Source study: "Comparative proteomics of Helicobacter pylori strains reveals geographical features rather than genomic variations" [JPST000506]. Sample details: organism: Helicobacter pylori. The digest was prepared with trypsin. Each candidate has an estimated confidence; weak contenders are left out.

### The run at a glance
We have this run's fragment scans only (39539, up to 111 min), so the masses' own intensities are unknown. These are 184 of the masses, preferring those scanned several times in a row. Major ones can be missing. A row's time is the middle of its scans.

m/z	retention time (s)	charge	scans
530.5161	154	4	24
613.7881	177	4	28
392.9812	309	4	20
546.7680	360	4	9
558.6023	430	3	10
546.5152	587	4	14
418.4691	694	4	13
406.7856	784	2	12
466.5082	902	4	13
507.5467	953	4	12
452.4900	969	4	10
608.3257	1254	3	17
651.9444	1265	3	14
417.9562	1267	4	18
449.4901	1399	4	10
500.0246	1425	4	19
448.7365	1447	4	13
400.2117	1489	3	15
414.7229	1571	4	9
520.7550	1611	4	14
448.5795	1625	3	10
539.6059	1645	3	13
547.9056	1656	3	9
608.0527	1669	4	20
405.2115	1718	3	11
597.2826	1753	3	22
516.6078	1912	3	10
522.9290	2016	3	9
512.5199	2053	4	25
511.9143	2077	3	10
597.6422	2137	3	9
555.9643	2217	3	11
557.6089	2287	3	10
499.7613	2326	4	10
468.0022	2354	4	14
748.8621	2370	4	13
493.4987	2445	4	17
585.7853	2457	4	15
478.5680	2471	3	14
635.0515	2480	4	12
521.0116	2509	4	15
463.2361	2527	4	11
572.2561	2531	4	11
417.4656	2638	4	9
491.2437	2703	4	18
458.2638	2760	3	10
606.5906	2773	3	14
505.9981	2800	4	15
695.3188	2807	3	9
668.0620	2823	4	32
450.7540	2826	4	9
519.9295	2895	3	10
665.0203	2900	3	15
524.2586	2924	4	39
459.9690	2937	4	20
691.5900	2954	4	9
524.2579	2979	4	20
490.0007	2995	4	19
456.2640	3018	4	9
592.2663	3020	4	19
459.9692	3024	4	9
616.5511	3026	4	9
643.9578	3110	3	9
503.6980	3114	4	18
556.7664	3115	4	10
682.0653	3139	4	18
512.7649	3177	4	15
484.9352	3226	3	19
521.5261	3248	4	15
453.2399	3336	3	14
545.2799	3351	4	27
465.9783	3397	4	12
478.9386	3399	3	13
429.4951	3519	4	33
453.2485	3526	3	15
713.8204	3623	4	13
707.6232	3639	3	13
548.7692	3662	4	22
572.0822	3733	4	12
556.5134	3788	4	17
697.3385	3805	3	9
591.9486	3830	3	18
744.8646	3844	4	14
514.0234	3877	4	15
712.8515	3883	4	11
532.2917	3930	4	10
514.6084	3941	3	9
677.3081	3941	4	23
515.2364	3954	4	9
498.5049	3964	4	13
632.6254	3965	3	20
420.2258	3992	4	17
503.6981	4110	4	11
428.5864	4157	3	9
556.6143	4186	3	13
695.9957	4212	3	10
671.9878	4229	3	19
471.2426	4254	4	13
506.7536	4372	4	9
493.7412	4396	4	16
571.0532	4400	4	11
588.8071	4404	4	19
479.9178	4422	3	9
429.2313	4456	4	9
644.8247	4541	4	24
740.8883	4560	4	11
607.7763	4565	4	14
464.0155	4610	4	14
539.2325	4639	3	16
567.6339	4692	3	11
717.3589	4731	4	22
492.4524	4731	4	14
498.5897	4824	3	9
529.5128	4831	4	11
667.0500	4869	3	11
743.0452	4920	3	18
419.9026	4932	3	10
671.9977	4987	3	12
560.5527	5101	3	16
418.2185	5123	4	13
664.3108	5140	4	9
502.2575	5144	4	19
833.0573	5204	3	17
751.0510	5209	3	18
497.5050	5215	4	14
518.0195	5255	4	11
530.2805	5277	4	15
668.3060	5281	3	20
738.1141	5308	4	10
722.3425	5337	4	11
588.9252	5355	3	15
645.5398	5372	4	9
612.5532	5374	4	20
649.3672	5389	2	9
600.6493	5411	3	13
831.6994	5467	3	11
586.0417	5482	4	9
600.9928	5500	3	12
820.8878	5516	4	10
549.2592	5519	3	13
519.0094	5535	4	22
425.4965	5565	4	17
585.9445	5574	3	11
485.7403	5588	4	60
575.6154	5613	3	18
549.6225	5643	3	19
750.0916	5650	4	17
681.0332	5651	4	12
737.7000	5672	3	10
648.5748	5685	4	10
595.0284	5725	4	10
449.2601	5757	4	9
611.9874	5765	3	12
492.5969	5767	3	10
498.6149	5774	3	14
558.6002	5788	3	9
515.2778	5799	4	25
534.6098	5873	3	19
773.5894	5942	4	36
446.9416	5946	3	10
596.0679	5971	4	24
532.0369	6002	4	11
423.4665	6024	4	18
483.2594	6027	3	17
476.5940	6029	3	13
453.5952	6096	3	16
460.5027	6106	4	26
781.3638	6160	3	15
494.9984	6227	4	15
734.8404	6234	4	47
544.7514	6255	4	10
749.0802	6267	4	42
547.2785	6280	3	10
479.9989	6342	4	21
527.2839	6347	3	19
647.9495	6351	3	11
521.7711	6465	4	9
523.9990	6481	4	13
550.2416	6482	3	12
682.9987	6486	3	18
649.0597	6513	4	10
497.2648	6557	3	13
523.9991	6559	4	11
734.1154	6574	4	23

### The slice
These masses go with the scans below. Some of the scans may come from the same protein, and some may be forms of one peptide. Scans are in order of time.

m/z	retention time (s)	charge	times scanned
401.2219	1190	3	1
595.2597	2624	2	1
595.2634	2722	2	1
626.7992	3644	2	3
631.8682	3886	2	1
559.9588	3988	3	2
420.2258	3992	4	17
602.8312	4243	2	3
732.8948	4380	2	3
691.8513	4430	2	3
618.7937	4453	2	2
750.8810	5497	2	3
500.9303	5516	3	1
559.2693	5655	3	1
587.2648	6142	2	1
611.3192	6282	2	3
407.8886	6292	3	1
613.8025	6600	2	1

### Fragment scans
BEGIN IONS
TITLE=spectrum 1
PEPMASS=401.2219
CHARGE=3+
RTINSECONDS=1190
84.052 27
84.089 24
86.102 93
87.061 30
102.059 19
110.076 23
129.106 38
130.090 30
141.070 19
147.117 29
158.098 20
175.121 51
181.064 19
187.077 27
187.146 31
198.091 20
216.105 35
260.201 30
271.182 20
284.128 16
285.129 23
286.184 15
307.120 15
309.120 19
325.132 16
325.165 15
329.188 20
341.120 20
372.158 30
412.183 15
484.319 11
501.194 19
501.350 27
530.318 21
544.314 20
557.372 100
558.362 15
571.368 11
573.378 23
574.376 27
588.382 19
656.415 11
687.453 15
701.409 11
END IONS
Candidate: NEQEISQILK
Estimated confidence: 99%
Source protein: Glycolate oxidase subunit (GlcD) (HP_0509, O25250)
Fragment assignments: 147.117: y1, 260.201: y2, 187.146: y3^2, 501.350: y4, 588.382: y5, 544.314: y9^2, 372.158: b3, 501.194: b4, 129.106: y1-H2O, 130.090: y1-NH3, 484.319: y4-NH3, 286.184: y5-NH3^2, 216.105: a2, 329.188: int(ISQ), 102.059: imm E

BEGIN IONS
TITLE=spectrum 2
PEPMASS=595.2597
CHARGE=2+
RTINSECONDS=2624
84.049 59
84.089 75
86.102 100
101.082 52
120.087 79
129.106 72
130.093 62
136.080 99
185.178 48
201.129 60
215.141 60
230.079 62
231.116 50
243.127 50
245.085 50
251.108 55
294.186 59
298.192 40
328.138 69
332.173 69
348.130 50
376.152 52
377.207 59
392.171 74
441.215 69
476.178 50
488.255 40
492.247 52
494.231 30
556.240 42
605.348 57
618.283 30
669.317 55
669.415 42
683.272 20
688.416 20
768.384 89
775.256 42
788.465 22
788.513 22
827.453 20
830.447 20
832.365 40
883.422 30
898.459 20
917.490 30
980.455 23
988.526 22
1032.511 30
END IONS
Candidate: GANDYIDM[Oxidation]FK
Estimated confidence: 90%
Source protein: Adenosine deaminase (HP_0267, O25046)
Fragment assignments: 294.186: y2, 441.215: y3, 556.240: y4, 669.317: y5, 832.365: y6, 492.247: y4-CH4SO, 768.384: y6-CH4SO, 883.422: y7-CH4SO

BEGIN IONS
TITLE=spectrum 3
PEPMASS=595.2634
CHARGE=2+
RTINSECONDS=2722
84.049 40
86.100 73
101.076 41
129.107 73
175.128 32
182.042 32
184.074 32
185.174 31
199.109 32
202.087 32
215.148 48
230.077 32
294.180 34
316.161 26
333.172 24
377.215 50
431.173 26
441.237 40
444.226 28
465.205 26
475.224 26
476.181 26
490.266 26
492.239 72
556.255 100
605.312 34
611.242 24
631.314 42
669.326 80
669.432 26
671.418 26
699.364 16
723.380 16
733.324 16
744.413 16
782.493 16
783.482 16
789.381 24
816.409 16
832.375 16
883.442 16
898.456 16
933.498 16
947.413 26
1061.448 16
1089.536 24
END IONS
The same precursor as scan 2, but 2 min later. Recurring here: that scan's y2, y5 and y6.
Candidate: GANDYIDM[Oxidation]FK
Estimated confidence: 99%
Source protein: Adenosine deaminase (HP_0267, O25046)
Fragment assignments: 294.180: y2, 556.255: y4, 669.326: y5, 832.375: y6, 947.413: y7, 1061.448: y8, 377.215: y3-CH4SO, 492.239: y4-CH4SO, 465.205: y7-H2O^2

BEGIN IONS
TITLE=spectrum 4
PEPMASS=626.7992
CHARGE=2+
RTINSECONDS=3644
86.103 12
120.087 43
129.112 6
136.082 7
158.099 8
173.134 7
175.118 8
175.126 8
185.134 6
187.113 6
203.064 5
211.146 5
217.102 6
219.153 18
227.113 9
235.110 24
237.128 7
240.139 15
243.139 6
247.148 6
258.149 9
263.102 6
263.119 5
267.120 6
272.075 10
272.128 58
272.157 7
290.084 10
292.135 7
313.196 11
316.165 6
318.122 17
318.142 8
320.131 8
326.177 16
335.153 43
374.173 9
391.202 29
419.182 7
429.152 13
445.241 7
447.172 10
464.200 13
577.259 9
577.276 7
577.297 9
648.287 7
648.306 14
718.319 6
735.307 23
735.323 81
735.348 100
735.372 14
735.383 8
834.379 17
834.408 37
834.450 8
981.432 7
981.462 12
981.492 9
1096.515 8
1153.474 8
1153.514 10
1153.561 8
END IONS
Candidate: VGDFVSAIEC[Carbamidomethyl]R
Estimated confidence: 99%
Source protein: Small ribosomal subunit protein uS17 (rpsQ, P66449)
Fragment assignments: 175.118: y1, 335.153: y2, 464.200: y3, 577.276: y4, 648.306: y5, 735.348: y6, 834.408: y7, 981.492: y8, 1096.515: y9, 1153.514: y10, 272.128: b3, 419.182: b4, 318.122: y2-NH3, 447.172: y3-NH3, 718.319: y6-NH3, 391.202: a4, 240.139: int(VSA-H2O), 258.149: int(VSA), 272.157: int(SAI), 129.112: imm R

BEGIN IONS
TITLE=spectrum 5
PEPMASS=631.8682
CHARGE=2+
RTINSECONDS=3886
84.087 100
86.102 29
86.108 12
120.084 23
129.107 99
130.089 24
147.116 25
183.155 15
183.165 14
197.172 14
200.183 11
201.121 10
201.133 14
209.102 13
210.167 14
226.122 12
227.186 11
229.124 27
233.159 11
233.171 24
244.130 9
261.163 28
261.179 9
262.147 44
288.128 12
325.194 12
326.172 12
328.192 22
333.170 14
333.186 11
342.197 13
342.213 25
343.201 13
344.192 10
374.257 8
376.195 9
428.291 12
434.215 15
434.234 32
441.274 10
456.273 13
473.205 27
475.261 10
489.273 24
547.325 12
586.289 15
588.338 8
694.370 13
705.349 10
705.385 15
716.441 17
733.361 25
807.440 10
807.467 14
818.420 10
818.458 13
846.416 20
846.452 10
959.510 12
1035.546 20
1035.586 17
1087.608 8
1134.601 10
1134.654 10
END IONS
Candidate: KVDIIFITADK
Estimated confidence: 99%
Source protein: ATP synthase gamma chain (atpG, P56082)
Fragment assignments: 147.116: y1, 262.147: y2, 333.170: y3, 434.234: y4, 547.325: y5, 694.370: y6, 807.467: y7, 1035.586: y9, 1134.654: y10, 343.201: b3, 456.273: b4, 716.441: b6, 129.107: y1-H2O, 130.089: y1-NH3, 244.130: y2-H2O, 210.167: b2-H2O, 325.194: b3-H2O, 326.172: b3-NH3, 200.183: a2, 428.291: a4, 328.192: int(VDI), 441.274: int(VDII), 489.273: int(DIIF), 120.084: imm F

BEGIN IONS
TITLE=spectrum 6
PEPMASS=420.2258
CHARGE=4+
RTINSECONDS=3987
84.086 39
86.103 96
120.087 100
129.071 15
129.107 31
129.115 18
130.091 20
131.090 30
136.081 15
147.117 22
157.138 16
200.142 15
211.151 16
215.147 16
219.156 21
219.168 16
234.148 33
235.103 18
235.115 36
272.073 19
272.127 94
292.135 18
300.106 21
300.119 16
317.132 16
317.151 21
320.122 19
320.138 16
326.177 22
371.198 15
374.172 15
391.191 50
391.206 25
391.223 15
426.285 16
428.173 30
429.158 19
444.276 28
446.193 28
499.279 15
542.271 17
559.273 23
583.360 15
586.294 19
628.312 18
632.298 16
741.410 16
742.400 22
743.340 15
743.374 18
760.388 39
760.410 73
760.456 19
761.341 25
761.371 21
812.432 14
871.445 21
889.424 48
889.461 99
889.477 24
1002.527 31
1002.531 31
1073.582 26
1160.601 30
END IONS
Candidate: VGDFVSAIEC[Carbamidomethyl]RPLSK
Estimated confidence: 99%
Source protein: Small ribosomal subunit protein uS17 (rpsQ, P66449)
Fragment assignments: 147.117: y1, 234.148: y2, 444.276: y4, 760.410: y6, 889.461: y7, 1002.531: y8, 1073.582: y9, 1160.601: y10, 761.371: y13^2, 272.127: b3, 130.091: y1-NH3, 426.285: y4-H2O, 583.360: y5-NH3, 742.400: y6-H2O, 743.374: y6-NH3, 871.445: y7-H2O, 129.107: a2, 320.122: int(GDF), 559.273: int(IEC[Carbamidomethyl]R), 129.115: imm R

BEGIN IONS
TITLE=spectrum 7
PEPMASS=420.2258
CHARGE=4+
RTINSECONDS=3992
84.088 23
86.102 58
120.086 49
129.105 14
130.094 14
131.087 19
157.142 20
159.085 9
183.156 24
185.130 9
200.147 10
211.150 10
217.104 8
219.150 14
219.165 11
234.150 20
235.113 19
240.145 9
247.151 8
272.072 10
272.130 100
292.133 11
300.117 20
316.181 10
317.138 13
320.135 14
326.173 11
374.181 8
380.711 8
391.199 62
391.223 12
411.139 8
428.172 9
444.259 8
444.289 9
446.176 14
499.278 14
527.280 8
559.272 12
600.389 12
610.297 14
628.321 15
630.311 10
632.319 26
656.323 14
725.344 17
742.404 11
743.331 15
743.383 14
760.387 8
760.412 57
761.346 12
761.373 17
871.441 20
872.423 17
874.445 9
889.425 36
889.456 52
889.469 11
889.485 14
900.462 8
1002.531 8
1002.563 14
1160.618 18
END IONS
Same precursor as scan 6 and at about the same time. Recurring here: scan 6's b3, y2, y6, y7, y8, y10 and y13^2.
Candidate: VGDFVSAIEC[Carbamidomethyl]RPLSK
Estimated confidence: 99%
Source protein: Small ribosomal subunit protein uS17 (rpsQ, P66449)
Fragment assignments: 234.150: y2, 444.289: y4, 600.389: y5, 760.412: y6, 380.711: y6^2, 889.456: y7, 1002.531: y8, 1160.618: y10, 761.373: y13^2, 272.130: b3, 742.404: y6-H2O, 743.383: y6-NH3, 871.441: y7-H2O, 872.423: y7-NH3, 900.462: b9-H2O, 129.105: a2, 527.280: int(C[Carbamidomethyl]RPL), 559.272: int(IEC[Carbamidomethyl]R)

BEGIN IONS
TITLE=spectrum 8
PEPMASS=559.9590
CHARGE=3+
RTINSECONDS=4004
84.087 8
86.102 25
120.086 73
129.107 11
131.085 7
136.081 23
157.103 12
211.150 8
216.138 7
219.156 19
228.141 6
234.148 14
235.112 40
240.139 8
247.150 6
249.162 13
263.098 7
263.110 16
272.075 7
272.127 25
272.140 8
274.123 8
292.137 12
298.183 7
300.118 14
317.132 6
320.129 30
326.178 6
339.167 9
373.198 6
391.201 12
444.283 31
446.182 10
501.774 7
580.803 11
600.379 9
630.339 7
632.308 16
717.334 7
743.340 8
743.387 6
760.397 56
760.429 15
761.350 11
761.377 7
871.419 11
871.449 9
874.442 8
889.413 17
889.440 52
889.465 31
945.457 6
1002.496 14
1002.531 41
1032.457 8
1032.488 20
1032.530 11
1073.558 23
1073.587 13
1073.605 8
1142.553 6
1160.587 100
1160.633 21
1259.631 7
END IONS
Same neutral mass as scan 6, at another charge and at about the same time. Shared peaks include scan 6's b3, y2, y4, y7, y8, y9, y10 and y13^2.
Candidate: VGDFVSAIEC[Carbamidomethyl]RPLSK
Estimated confidence: 99%
Source protein: Small ribosomal subunit protein uS17 (rpsQ, P66449)
Fragment assignments: 234.148: y2, 444.283: y4, 600.379: y5, 760.429: y6, 889.465: y7, 1002.531: y8, 501.774: y8^2, 1073.587: y9, 1160.587: y10, 580.803: y10^2, 1259.631: y11, 630.339: y11^2, 761.377: y13^2, 157.103: b2, 272.127: b3, 216.138: y2-H2O, 743.387: y6-NH3, 871.449: y7-H2O, 129.107: a2, 320.129: int(GDF), 446.182: int(EC[Carbamidomethyl]R)

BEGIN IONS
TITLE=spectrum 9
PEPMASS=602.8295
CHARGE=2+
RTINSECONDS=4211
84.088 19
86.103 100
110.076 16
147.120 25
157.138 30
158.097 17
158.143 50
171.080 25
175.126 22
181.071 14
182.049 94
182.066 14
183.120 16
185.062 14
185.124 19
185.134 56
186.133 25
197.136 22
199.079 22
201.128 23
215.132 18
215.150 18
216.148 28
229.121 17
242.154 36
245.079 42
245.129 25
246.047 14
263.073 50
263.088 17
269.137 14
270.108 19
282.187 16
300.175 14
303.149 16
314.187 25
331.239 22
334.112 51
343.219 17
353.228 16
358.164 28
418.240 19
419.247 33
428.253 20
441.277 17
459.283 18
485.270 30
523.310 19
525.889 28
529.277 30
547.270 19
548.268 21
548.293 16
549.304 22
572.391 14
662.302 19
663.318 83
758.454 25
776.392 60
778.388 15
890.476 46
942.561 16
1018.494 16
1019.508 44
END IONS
Candidate: DM[Oxidation]ALSVIQLAK
Estimated confidence: 90%
Source protein: Adenosine deaminase (HP_0267, O25046)
Fragment assignments: 147.120: y1, 331.239: y3, 459.283: y4, 572.391: y5, 758.454: y7, 942.561: y9, 263.073: b2, 334.112: b3, 201.128: y2-NH3, 270.108: b3-CH4SO

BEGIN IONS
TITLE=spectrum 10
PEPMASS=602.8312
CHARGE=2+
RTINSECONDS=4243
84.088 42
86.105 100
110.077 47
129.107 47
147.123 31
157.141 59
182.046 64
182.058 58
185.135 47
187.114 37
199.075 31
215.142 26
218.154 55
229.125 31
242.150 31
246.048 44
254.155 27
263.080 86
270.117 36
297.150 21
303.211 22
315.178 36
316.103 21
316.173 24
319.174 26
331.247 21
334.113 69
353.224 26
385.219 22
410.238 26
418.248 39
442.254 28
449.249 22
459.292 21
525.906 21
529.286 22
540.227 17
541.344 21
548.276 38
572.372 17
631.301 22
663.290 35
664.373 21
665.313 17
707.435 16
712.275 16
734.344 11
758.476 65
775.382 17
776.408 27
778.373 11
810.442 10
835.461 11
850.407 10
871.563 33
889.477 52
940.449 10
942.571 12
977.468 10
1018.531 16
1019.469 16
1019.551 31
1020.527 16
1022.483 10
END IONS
The same precursor as scan 9. The peaks in common include that scan's b3, y4 and y9.
Candidate: DM[Oxidation]ALSVIQLAK
Estimated confidence: 99%
Source protein: Adenosine deaminase (HP_0267, O25046)
Fragment assignments: 218.154: y2, 459.292: y4, 572.372: y5, 758.476: y7, 871.563: y8, 942.571: y9, 334.113: b3, 442.254: y4-NH3, 199.075: b2-CH4SO, 316.103: b3-H2O, 810.442: b8-CH4SO

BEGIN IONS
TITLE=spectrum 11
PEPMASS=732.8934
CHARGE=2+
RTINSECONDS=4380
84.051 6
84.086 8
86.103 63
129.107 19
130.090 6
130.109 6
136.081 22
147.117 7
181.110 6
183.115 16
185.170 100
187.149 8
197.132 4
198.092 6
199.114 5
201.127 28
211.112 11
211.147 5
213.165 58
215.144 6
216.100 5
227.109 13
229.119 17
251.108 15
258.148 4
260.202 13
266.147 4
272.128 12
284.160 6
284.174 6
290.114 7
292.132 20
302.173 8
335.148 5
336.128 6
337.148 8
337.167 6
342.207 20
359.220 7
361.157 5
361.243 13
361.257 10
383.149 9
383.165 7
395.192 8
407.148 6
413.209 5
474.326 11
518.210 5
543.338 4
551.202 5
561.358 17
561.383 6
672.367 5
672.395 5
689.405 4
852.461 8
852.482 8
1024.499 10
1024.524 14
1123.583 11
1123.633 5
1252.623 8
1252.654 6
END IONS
Candidate: IVEVGDYQSLTLK
Estimated confidence: 99%
Source protein: a variant or close relative of Adenosine deaminase (HP_0267, O25046)
Fragment assignments: 147.117: y1, 260.202: y2, 361.243: y3, 474.326: y4, 561.358: y5, 689.405: y6, 852.482: y7, 1024.524: y9, 1123.583: y10, 1252.654: y11, 213.165: b2, 342.207: b3, 130.090: y1-NH3, 543.338: y5-H2O, 672.395: y6-NH3, 185.170: a2, 272.128: int(VGD), 284.160: int(SLT-H2O), 302.173: int(SLT), 407.148: int(DYQ)

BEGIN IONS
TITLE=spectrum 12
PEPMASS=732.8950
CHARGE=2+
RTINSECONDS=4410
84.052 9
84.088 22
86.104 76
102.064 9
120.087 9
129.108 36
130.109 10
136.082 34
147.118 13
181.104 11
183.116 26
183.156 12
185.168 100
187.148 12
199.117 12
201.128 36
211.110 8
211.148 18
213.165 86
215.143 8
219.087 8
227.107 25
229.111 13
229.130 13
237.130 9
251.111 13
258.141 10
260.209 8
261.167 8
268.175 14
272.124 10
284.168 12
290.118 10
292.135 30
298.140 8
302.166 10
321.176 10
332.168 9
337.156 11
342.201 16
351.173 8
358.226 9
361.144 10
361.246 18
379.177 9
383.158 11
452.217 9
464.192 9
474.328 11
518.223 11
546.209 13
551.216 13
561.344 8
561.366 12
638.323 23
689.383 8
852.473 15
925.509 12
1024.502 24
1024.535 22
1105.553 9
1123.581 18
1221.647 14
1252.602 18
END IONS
The same precursor as scan 11. Shared peaks include that scan's b3, y1, y3, y4, y5, y7, y9 and y10.
Candidate: IVEVGDYQSLTLK
Estimated confidence: 99%
Source protein: a variant or close relative of Adenosine deaminase (HP_0267, O25046)
Fragment assignments: 147.118: y1, 361.246: y3, 474.328: y4, 561.366: y5, 852.473: y7, 1024.535: y9, 1123.581: y10, 1252.602: y11, 213.165: b2, 342.201: b3, 1105.553: y10-H2O, 185.168: a2, 272.124: int(VGD)

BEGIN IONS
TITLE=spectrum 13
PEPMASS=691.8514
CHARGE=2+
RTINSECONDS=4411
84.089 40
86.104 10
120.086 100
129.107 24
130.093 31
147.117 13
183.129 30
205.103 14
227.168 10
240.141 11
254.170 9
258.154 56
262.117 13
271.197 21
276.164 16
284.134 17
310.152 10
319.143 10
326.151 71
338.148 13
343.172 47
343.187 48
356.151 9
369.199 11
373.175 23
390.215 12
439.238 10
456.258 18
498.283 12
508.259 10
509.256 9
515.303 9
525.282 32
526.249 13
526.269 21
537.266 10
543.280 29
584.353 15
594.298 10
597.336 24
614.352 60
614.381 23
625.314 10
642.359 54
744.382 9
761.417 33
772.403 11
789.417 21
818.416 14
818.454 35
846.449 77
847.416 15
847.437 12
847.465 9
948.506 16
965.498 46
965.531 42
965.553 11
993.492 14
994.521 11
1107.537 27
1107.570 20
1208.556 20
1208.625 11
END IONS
Candidate: RADLSVFGFNEK
Estimated confidence: 99%
Source protein: Adenosine deaminase (HP_0267, O25046)
Fragment assignments: 147.117: y1, 276.164: y2, 537.266: y4, 594.298: y5, 343.172: b3, 456.258: b4, 543.280: b5, 642.359: b6, 789.417: b7, 846.449: b8, 993.492: b9, 1107.570: b10, 258.154: y2-H2O, 373.175: y3-NH3, 1208.625: y11-H2O, 326.151: b3-NH3, 439.238: b4-NH3, 525.282: b5-H2O, 526.269: b5-NH3, 625.314: b6-NH3, 772.403: b7-NH3, 515.303: a5, 818.454: a8, 965.531: a9, 319.143: int(GFN), 847.465: b8+i

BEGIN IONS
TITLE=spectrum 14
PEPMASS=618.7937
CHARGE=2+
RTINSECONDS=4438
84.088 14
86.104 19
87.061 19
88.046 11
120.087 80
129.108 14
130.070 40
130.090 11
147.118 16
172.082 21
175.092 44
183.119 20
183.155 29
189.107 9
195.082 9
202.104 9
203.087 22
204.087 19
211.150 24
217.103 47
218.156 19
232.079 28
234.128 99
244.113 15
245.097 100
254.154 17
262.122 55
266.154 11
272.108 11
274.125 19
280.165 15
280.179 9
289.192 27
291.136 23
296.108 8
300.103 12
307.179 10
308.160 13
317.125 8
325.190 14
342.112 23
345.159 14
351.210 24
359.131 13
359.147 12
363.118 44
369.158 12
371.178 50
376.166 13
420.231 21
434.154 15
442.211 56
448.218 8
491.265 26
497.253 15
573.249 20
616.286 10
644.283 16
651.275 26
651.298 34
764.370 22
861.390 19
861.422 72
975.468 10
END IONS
Candidate: NFNPLC[Carbamidomethyl]AMAAK
Estimated confidence: 99%
Source protein: Succinyl-CoA:3-ketoacid coenzyme A transferase subunit A (scoA, Q9ZLE3)
Fragment assignments: 147.118: y1, 218.156: y2, 289.192: y3, 420.231: y4, 491.265: y5, 651.298: y6, 764.370: y7, 861.422: y8, 975.468: y9, 262.122: b2, 376.166: b3, 130.090: y1-NH3, 244.113: b2-H2O, 245.097: b2-NH3, 359.131: b3-NH3, 234.128: a2, 274.125: int(AMA), 325.190: int(NPL), 345.159: int(LC[Carbamidomethyl]A), 363.118: int(C[Carbamidomethyl]AM), 371.178: int(PLC[Carbamidomethyl]), 434.154: int(C[Carbamidomethyl]AMA), 442.211: int(PLC[Carbamidomethyl]A), 573.249: int(PLC[Carbamidomethyl]AM)

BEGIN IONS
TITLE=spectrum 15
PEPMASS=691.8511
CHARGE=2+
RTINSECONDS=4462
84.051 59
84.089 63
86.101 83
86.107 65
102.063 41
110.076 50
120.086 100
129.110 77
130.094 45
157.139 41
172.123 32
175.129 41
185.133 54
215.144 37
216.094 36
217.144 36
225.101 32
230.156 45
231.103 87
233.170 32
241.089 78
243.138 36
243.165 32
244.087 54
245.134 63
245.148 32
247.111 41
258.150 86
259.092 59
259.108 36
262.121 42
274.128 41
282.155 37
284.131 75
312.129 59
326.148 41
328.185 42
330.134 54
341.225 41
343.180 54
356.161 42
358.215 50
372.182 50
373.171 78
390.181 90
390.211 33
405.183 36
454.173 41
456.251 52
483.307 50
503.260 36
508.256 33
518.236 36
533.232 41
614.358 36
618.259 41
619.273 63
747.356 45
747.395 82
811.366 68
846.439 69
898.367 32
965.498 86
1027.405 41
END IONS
Same precursor as scan 13. The peaks in common include that scan's b3, b4 and b8.
Candidate: RADLSVFGFNEK
Estimated confidence: 90%
Source protein: Adenosine deaminase (HP_0267, O25046)
Fragment assignments: 390.211: y3, 343.180: b3, 456.251: b4, 846.439: b8, 258.150: y2-H2O, 372.182: y3-H2O, 373.171: y3-NH3, 326.148: b3-NH3, 129.110: a1

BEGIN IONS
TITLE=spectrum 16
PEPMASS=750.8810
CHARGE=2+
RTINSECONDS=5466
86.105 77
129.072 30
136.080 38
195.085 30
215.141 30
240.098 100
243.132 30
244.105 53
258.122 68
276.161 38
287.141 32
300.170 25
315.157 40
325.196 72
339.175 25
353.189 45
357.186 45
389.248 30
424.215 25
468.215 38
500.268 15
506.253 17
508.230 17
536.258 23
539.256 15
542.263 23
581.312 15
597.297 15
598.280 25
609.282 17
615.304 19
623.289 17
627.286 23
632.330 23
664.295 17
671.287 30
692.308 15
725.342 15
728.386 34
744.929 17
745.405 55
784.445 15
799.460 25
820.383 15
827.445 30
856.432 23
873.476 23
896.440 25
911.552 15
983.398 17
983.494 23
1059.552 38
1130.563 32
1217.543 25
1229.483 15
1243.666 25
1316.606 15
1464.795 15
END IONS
Candidate: EQIAWQLNEIEK
Estimated confidence: 99%
Source protein: Glycolate oxidase subunit (GlcD) (HP_0509, O25250)
Fragment assignments: 276.161: y2, 389.248: y3, 632.330: y5, 745.405: y6, 873.476: y7, 1059.552: y8, 1130.563: y9, 1243.666: y10, 983.494: b8, 500.268: y4-H2O, 615.304: y5-NH3, 728.386: y6-NH3, 856.432: y7-NH3, 240.098: b2-H2O, 353.189: b3-H2O, 424.215: b4-H2O

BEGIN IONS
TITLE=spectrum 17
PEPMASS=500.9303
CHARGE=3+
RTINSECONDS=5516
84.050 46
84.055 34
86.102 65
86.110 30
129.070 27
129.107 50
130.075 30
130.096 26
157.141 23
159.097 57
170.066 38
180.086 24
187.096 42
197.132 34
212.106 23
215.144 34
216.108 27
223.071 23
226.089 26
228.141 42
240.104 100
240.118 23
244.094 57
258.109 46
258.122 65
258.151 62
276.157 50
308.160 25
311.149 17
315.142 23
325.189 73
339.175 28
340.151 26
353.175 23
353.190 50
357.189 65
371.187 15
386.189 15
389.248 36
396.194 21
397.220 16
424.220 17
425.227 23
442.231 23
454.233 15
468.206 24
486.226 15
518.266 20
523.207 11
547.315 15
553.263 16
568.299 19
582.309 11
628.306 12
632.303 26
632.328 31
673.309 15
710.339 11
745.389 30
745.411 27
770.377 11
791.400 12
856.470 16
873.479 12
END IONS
Same neutral mass as scan 16, in a different charge state. Recurring here: scan 16's y2, y3, y5, y6 and y7.
Candidate: EQIAWQLNEIEK
Estimated confidence: 99%
Source protein: Glycolate oxidase subunit (GlcD) (HP_0509, O25250)
Fragment assignments: 276.157: y2, 389.248: y3, 518.266: y4, 632.328: y5, 745.411: y6, 873.479: y7, 258.109: b2, 371.187: b3, 442.231: b4, 628.306: b5, 258.151: y2-H2O, 308.160: y5-NH3^2, 856.470: y7-NH3, 240.104: b2-H2O, 353.175: b3-H2O, 424.220: b4-H2O, 386.189: int(AWQ), 486.226: int(NEIE)

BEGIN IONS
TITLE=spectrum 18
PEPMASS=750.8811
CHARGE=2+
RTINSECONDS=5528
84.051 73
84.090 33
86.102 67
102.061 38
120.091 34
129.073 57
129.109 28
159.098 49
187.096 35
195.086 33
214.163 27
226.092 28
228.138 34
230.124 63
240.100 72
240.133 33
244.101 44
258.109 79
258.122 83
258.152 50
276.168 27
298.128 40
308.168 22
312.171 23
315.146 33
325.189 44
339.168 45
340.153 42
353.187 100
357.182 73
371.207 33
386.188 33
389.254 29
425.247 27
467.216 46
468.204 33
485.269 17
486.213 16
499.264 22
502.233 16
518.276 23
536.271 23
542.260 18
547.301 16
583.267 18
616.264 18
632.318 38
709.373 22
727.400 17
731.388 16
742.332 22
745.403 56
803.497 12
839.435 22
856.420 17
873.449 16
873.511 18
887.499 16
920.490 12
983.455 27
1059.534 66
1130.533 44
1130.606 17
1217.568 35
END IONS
The same precursor as scan 16. The peaks in common include that scan's y3, y5, y6 and y8.
Candidate: EQIAWQLNEIEK
Estimated confidence: 99%
Source protein: Glycolate oxidase subunit (GlcD) (HP_0509, O25250)
Fragment assignments: 389.254: y3, 518.276: y4, 632.318: y5, 745.403: y6, 873.449: y7, 1059.534: y8, 1130.606: y9, 258.109: b2, 371.207: b3, 983.455: b8, 258.152: y2-H2O, 727.400: y6-H2O, 856.420: y7-NH3, 240.100: b2-H2O, 353.187: b3-H2O, 486.213: int(NEIE), 499.264: int(QIAW), 542.260: int(WQLN)

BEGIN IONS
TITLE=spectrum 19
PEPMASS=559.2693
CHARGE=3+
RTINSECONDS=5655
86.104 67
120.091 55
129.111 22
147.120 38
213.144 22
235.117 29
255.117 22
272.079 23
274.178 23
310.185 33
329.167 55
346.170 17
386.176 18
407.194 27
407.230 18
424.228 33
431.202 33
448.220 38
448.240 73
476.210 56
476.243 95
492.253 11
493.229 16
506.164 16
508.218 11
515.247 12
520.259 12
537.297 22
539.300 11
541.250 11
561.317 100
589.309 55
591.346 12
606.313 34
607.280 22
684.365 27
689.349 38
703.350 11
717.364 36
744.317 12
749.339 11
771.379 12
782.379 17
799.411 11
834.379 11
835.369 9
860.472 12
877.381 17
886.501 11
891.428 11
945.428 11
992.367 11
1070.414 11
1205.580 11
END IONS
Candidate: RDGFIQC[Carbamidomethyl]DFLNYK
Estimated confidence: 99%
Source protein: SAM-dependent methyltransferase (B0X56_06810, A0ABD6QVW5)
Fragment assignments: 310.185: y2, 424.228: y3, 537.297: y4, 684.365: y5, 799.411: y6, 329.167: b3, 476.210: b4, 589.309: b5, 717.364: b6, 877.381: b7, 407.194: y3-NH3, 520.259: y4-NH3, 782.379: y6-NH3, 255.117: b2-NH3, 129.111: a1, 561.317: a5

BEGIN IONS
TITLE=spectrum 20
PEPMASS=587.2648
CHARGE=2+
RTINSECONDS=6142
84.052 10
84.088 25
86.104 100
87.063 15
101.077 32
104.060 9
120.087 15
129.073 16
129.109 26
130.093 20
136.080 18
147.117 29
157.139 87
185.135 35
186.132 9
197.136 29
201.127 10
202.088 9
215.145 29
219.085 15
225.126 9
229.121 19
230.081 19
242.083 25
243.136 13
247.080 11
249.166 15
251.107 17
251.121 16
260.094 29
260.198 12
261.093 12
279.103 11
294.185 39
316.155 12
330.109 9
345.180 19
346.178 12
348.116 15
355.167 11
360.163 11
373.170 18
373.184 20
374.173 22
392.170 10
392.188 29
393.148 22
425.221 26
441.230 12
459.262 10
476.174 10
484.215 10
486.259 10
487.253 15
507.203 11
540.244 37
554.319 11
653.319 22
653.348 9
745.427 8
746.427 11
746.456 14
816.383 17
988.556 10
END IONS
Compared with scan 2, this peptide measures about 15.99 Da lighter. The peaks in common include scan 2's y2. Shifted by that mass: that scan's y3 to 425.221, y4 to 540.244, y5 to 653.319, y6 to 816.383.
Candidate: GANDYIDMFK
Estimated confidence: 90%
Source protein: Adenosine deaminase (HP_0267, O25046)
Fragment assignments: 147.117: y1, 294.185: y2, 425.221: y3, 540.244: y4, 653.319: y5, 816.383: y6

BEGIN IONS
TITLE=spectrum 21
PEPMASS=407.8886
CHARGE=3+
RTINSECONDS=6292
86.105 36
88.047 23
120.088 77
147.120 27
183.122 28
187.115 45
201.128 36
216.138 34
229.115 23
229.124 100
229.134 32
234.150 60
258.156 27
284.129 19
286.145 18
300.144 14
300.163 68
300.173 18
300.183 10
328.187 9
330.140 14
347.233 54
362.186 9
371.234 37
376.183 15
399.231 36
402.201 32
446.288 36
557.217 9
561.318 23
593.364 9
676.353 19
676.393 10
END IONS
Candidate: LDAVFDDVLSK
Estimated confidence: 99%
Source protein: ATP synthase gamma chain (atpG, P56082)
Fragment assignments: 234.150: y2, 347.233: y3, 446.288: y4, 561.318: y5, 676.353: y6, 229.115: b2, 300.163: b3, 399.231: b4, 216.138: y2-H2O, 201.128: a2, 371.234: a4, 402.201: precursor-NH3^3, 286.145: int(DAV), 328.187: int(DVL)

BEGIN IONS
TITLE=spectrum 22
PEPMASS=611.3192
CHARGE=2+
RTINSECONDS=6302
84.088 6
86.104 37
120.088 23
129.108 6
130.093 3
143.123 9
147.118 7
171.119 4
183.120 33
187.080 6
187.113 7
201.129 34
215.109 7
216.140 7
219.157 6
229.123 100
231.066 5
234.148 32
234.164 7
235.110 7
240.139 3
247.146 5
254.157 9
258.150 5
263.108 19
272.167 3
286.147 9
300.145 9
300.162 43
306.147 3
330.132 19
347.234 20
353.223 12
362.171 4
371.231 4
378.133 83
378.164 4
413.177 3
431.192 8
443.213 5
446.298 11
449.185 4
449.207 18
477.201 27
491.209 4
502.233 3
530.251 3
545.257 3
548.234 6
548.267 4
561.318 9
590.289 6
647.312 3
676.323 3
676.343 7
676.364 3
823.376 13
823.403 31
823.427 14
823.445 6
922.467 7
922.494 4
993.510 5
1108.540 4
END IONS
The same neutral mass as scan 21, at another charge and at about the same time. Shared peaks include scan 21's b3, y2, y3, y4, y5 and y6.
Candidate: LDAVFDDVLSK
Estimated confidence: 99%
Source protein: ATP synthase gamma chain (atpG, P56082)
Fragment assignments: 147.118: y1, 234.148: y2, 347.234: y3, 446.298: y4, 561.318: y5, 676.343: y6, 823.427: y7, 922.494: y8, 993.510: y9, 1108.540: y10, 229.123: b2, 300.162: b3, 216.140: y2-H2O, 201.129: a2, 272.167: a3, 286.147: int(DAV), 330.132: int(DDV), 362.171: int(VFD), 378.133: int(FDD), 443.213: int(DDVL), 477.201: int(VFDD)

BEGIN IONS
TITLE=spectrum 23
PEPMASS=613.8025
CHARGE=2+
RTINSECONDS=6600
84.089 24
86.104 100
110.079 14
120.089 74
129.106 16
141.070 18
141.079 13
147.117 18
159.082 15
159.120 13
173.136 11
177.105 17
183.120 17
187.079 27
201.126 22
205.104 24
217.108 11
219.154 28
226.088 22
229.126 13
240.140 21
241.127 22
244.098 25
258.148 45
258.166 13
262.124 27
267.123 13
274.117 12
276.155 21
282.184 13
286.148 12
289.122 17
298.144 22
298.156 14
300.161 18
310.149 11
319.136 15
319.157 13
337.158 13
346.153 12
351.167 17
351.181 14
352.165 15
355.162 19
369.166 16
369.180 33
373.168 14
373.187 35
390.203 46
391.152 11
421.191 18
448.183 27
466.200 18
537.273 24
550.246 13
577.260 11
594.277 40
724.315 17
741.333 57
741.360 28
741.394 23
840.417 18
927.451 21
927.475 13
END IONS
Compared with scan 13, the neutral mass is about 156.10 Da lighter. The peaks in common include scan 13's y1 and y4. Shifted by that mass: scan 13's b4 to 300.161 (b3 here).
Candidate: ADLSVFGFNEK
Estimated confidence: 98%
Source protein: Adenosine deaminase (HP_0267, O25046)
Fragment assignments: 147.117: y1, 276.155: y2, 390.203: y3, 537.273: y4, 594.277: y5, 741.360: y6, 840.417: y7, 927.451: y8, 300.161: b3, 129.106: y1-H2O, 258.148: y2-H2O, 373.168: y3-NH3, 577.260: y5-NH3, 724.315: y6-NH3, 369.180: b4-H2O, 159.082: a2, 319.136: int(GFN), 352.165: int(FGF), 448.183: int(GFNE)

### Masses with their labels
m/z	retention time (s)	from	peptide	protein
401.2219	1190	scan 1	NEQEISQILK	Glycolate oxidase subunit (GlcD) (O25250)
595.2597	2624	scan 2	GANDYIDM[Oxidation]FK	HP_0267
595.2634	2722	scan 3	GANDYIDM[Oxidation]FK	HP_0267
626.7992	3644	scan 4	VGDFVSAIEC[Carbamidomethyl]R	rpsQ
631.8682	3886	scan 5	KVDIIFITADK	atpG
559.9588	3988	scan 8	VGDFVSAIEC[Carbamidomethyl]RPLSK	rpsQ
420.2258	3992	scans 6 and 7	VGDFVSAIEC[Carbamidomethyl]RPLSK	rpsQ
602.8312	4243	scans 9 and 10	DM[Oxidation]ALSVIQLAK	HP_0267
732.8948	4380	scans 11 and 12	IVEVGDYQSLTLK	a variant or close relative of HP_0267
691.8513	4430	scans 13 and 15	RADLSVFGFNEK	HP_0267
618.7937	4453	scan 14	NFNPLC[Carbamidomethyl]AMAAK	scoA
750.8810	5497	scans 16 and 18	EQIAWQLNEIEK	Glycolate oxidase subunit (GlcD) (O25250)
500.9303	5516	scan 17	EQIAWQLNEIEK	Glycolate oxidase subunit (GlcD) (O25250)
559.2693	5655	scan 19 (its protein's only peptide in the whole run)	RDGFIQC[Carbamidomethyl]DFLNYK	SAM-dependent methyltransferase (A0ABD6QVW5) (rests on one peptide)
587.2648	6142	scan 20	GANDYIDMFK	HP_0267
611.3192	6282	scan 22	LDAVFDDVLSK	atpG
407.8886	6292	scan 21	LDAVFDDVLSK	atpG
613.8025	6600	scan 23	ADLSVFGFNEK	HP_0267

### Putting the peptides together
- Scans 1, 16, 17 and 18: 2 peptides of Glycolate oxidase subunit (GlcD) (HP_0509, O25250). These scans cover residues 48-57 and 287-298 of its 459 residues.
- Scans 2, 3, 9, 10, 11, 12, 13, 15, 20 and 23: 5 peptides of Adenosine deaminase (HP_0267, O25046) or of its close relatives.
- Scans 4, 6, 7 and 8: 2 peptides of Small ribosomal subunit protein uS17 (rpsQ, P66449). These scans cover residues 58-72 of its 86 residues.
- Scans 5, 21 and 22: 2 peptides of ATP synthase gamma chain (atpG, P56082). These scans cover residues 49-59 and 83-93 of its 301 residues.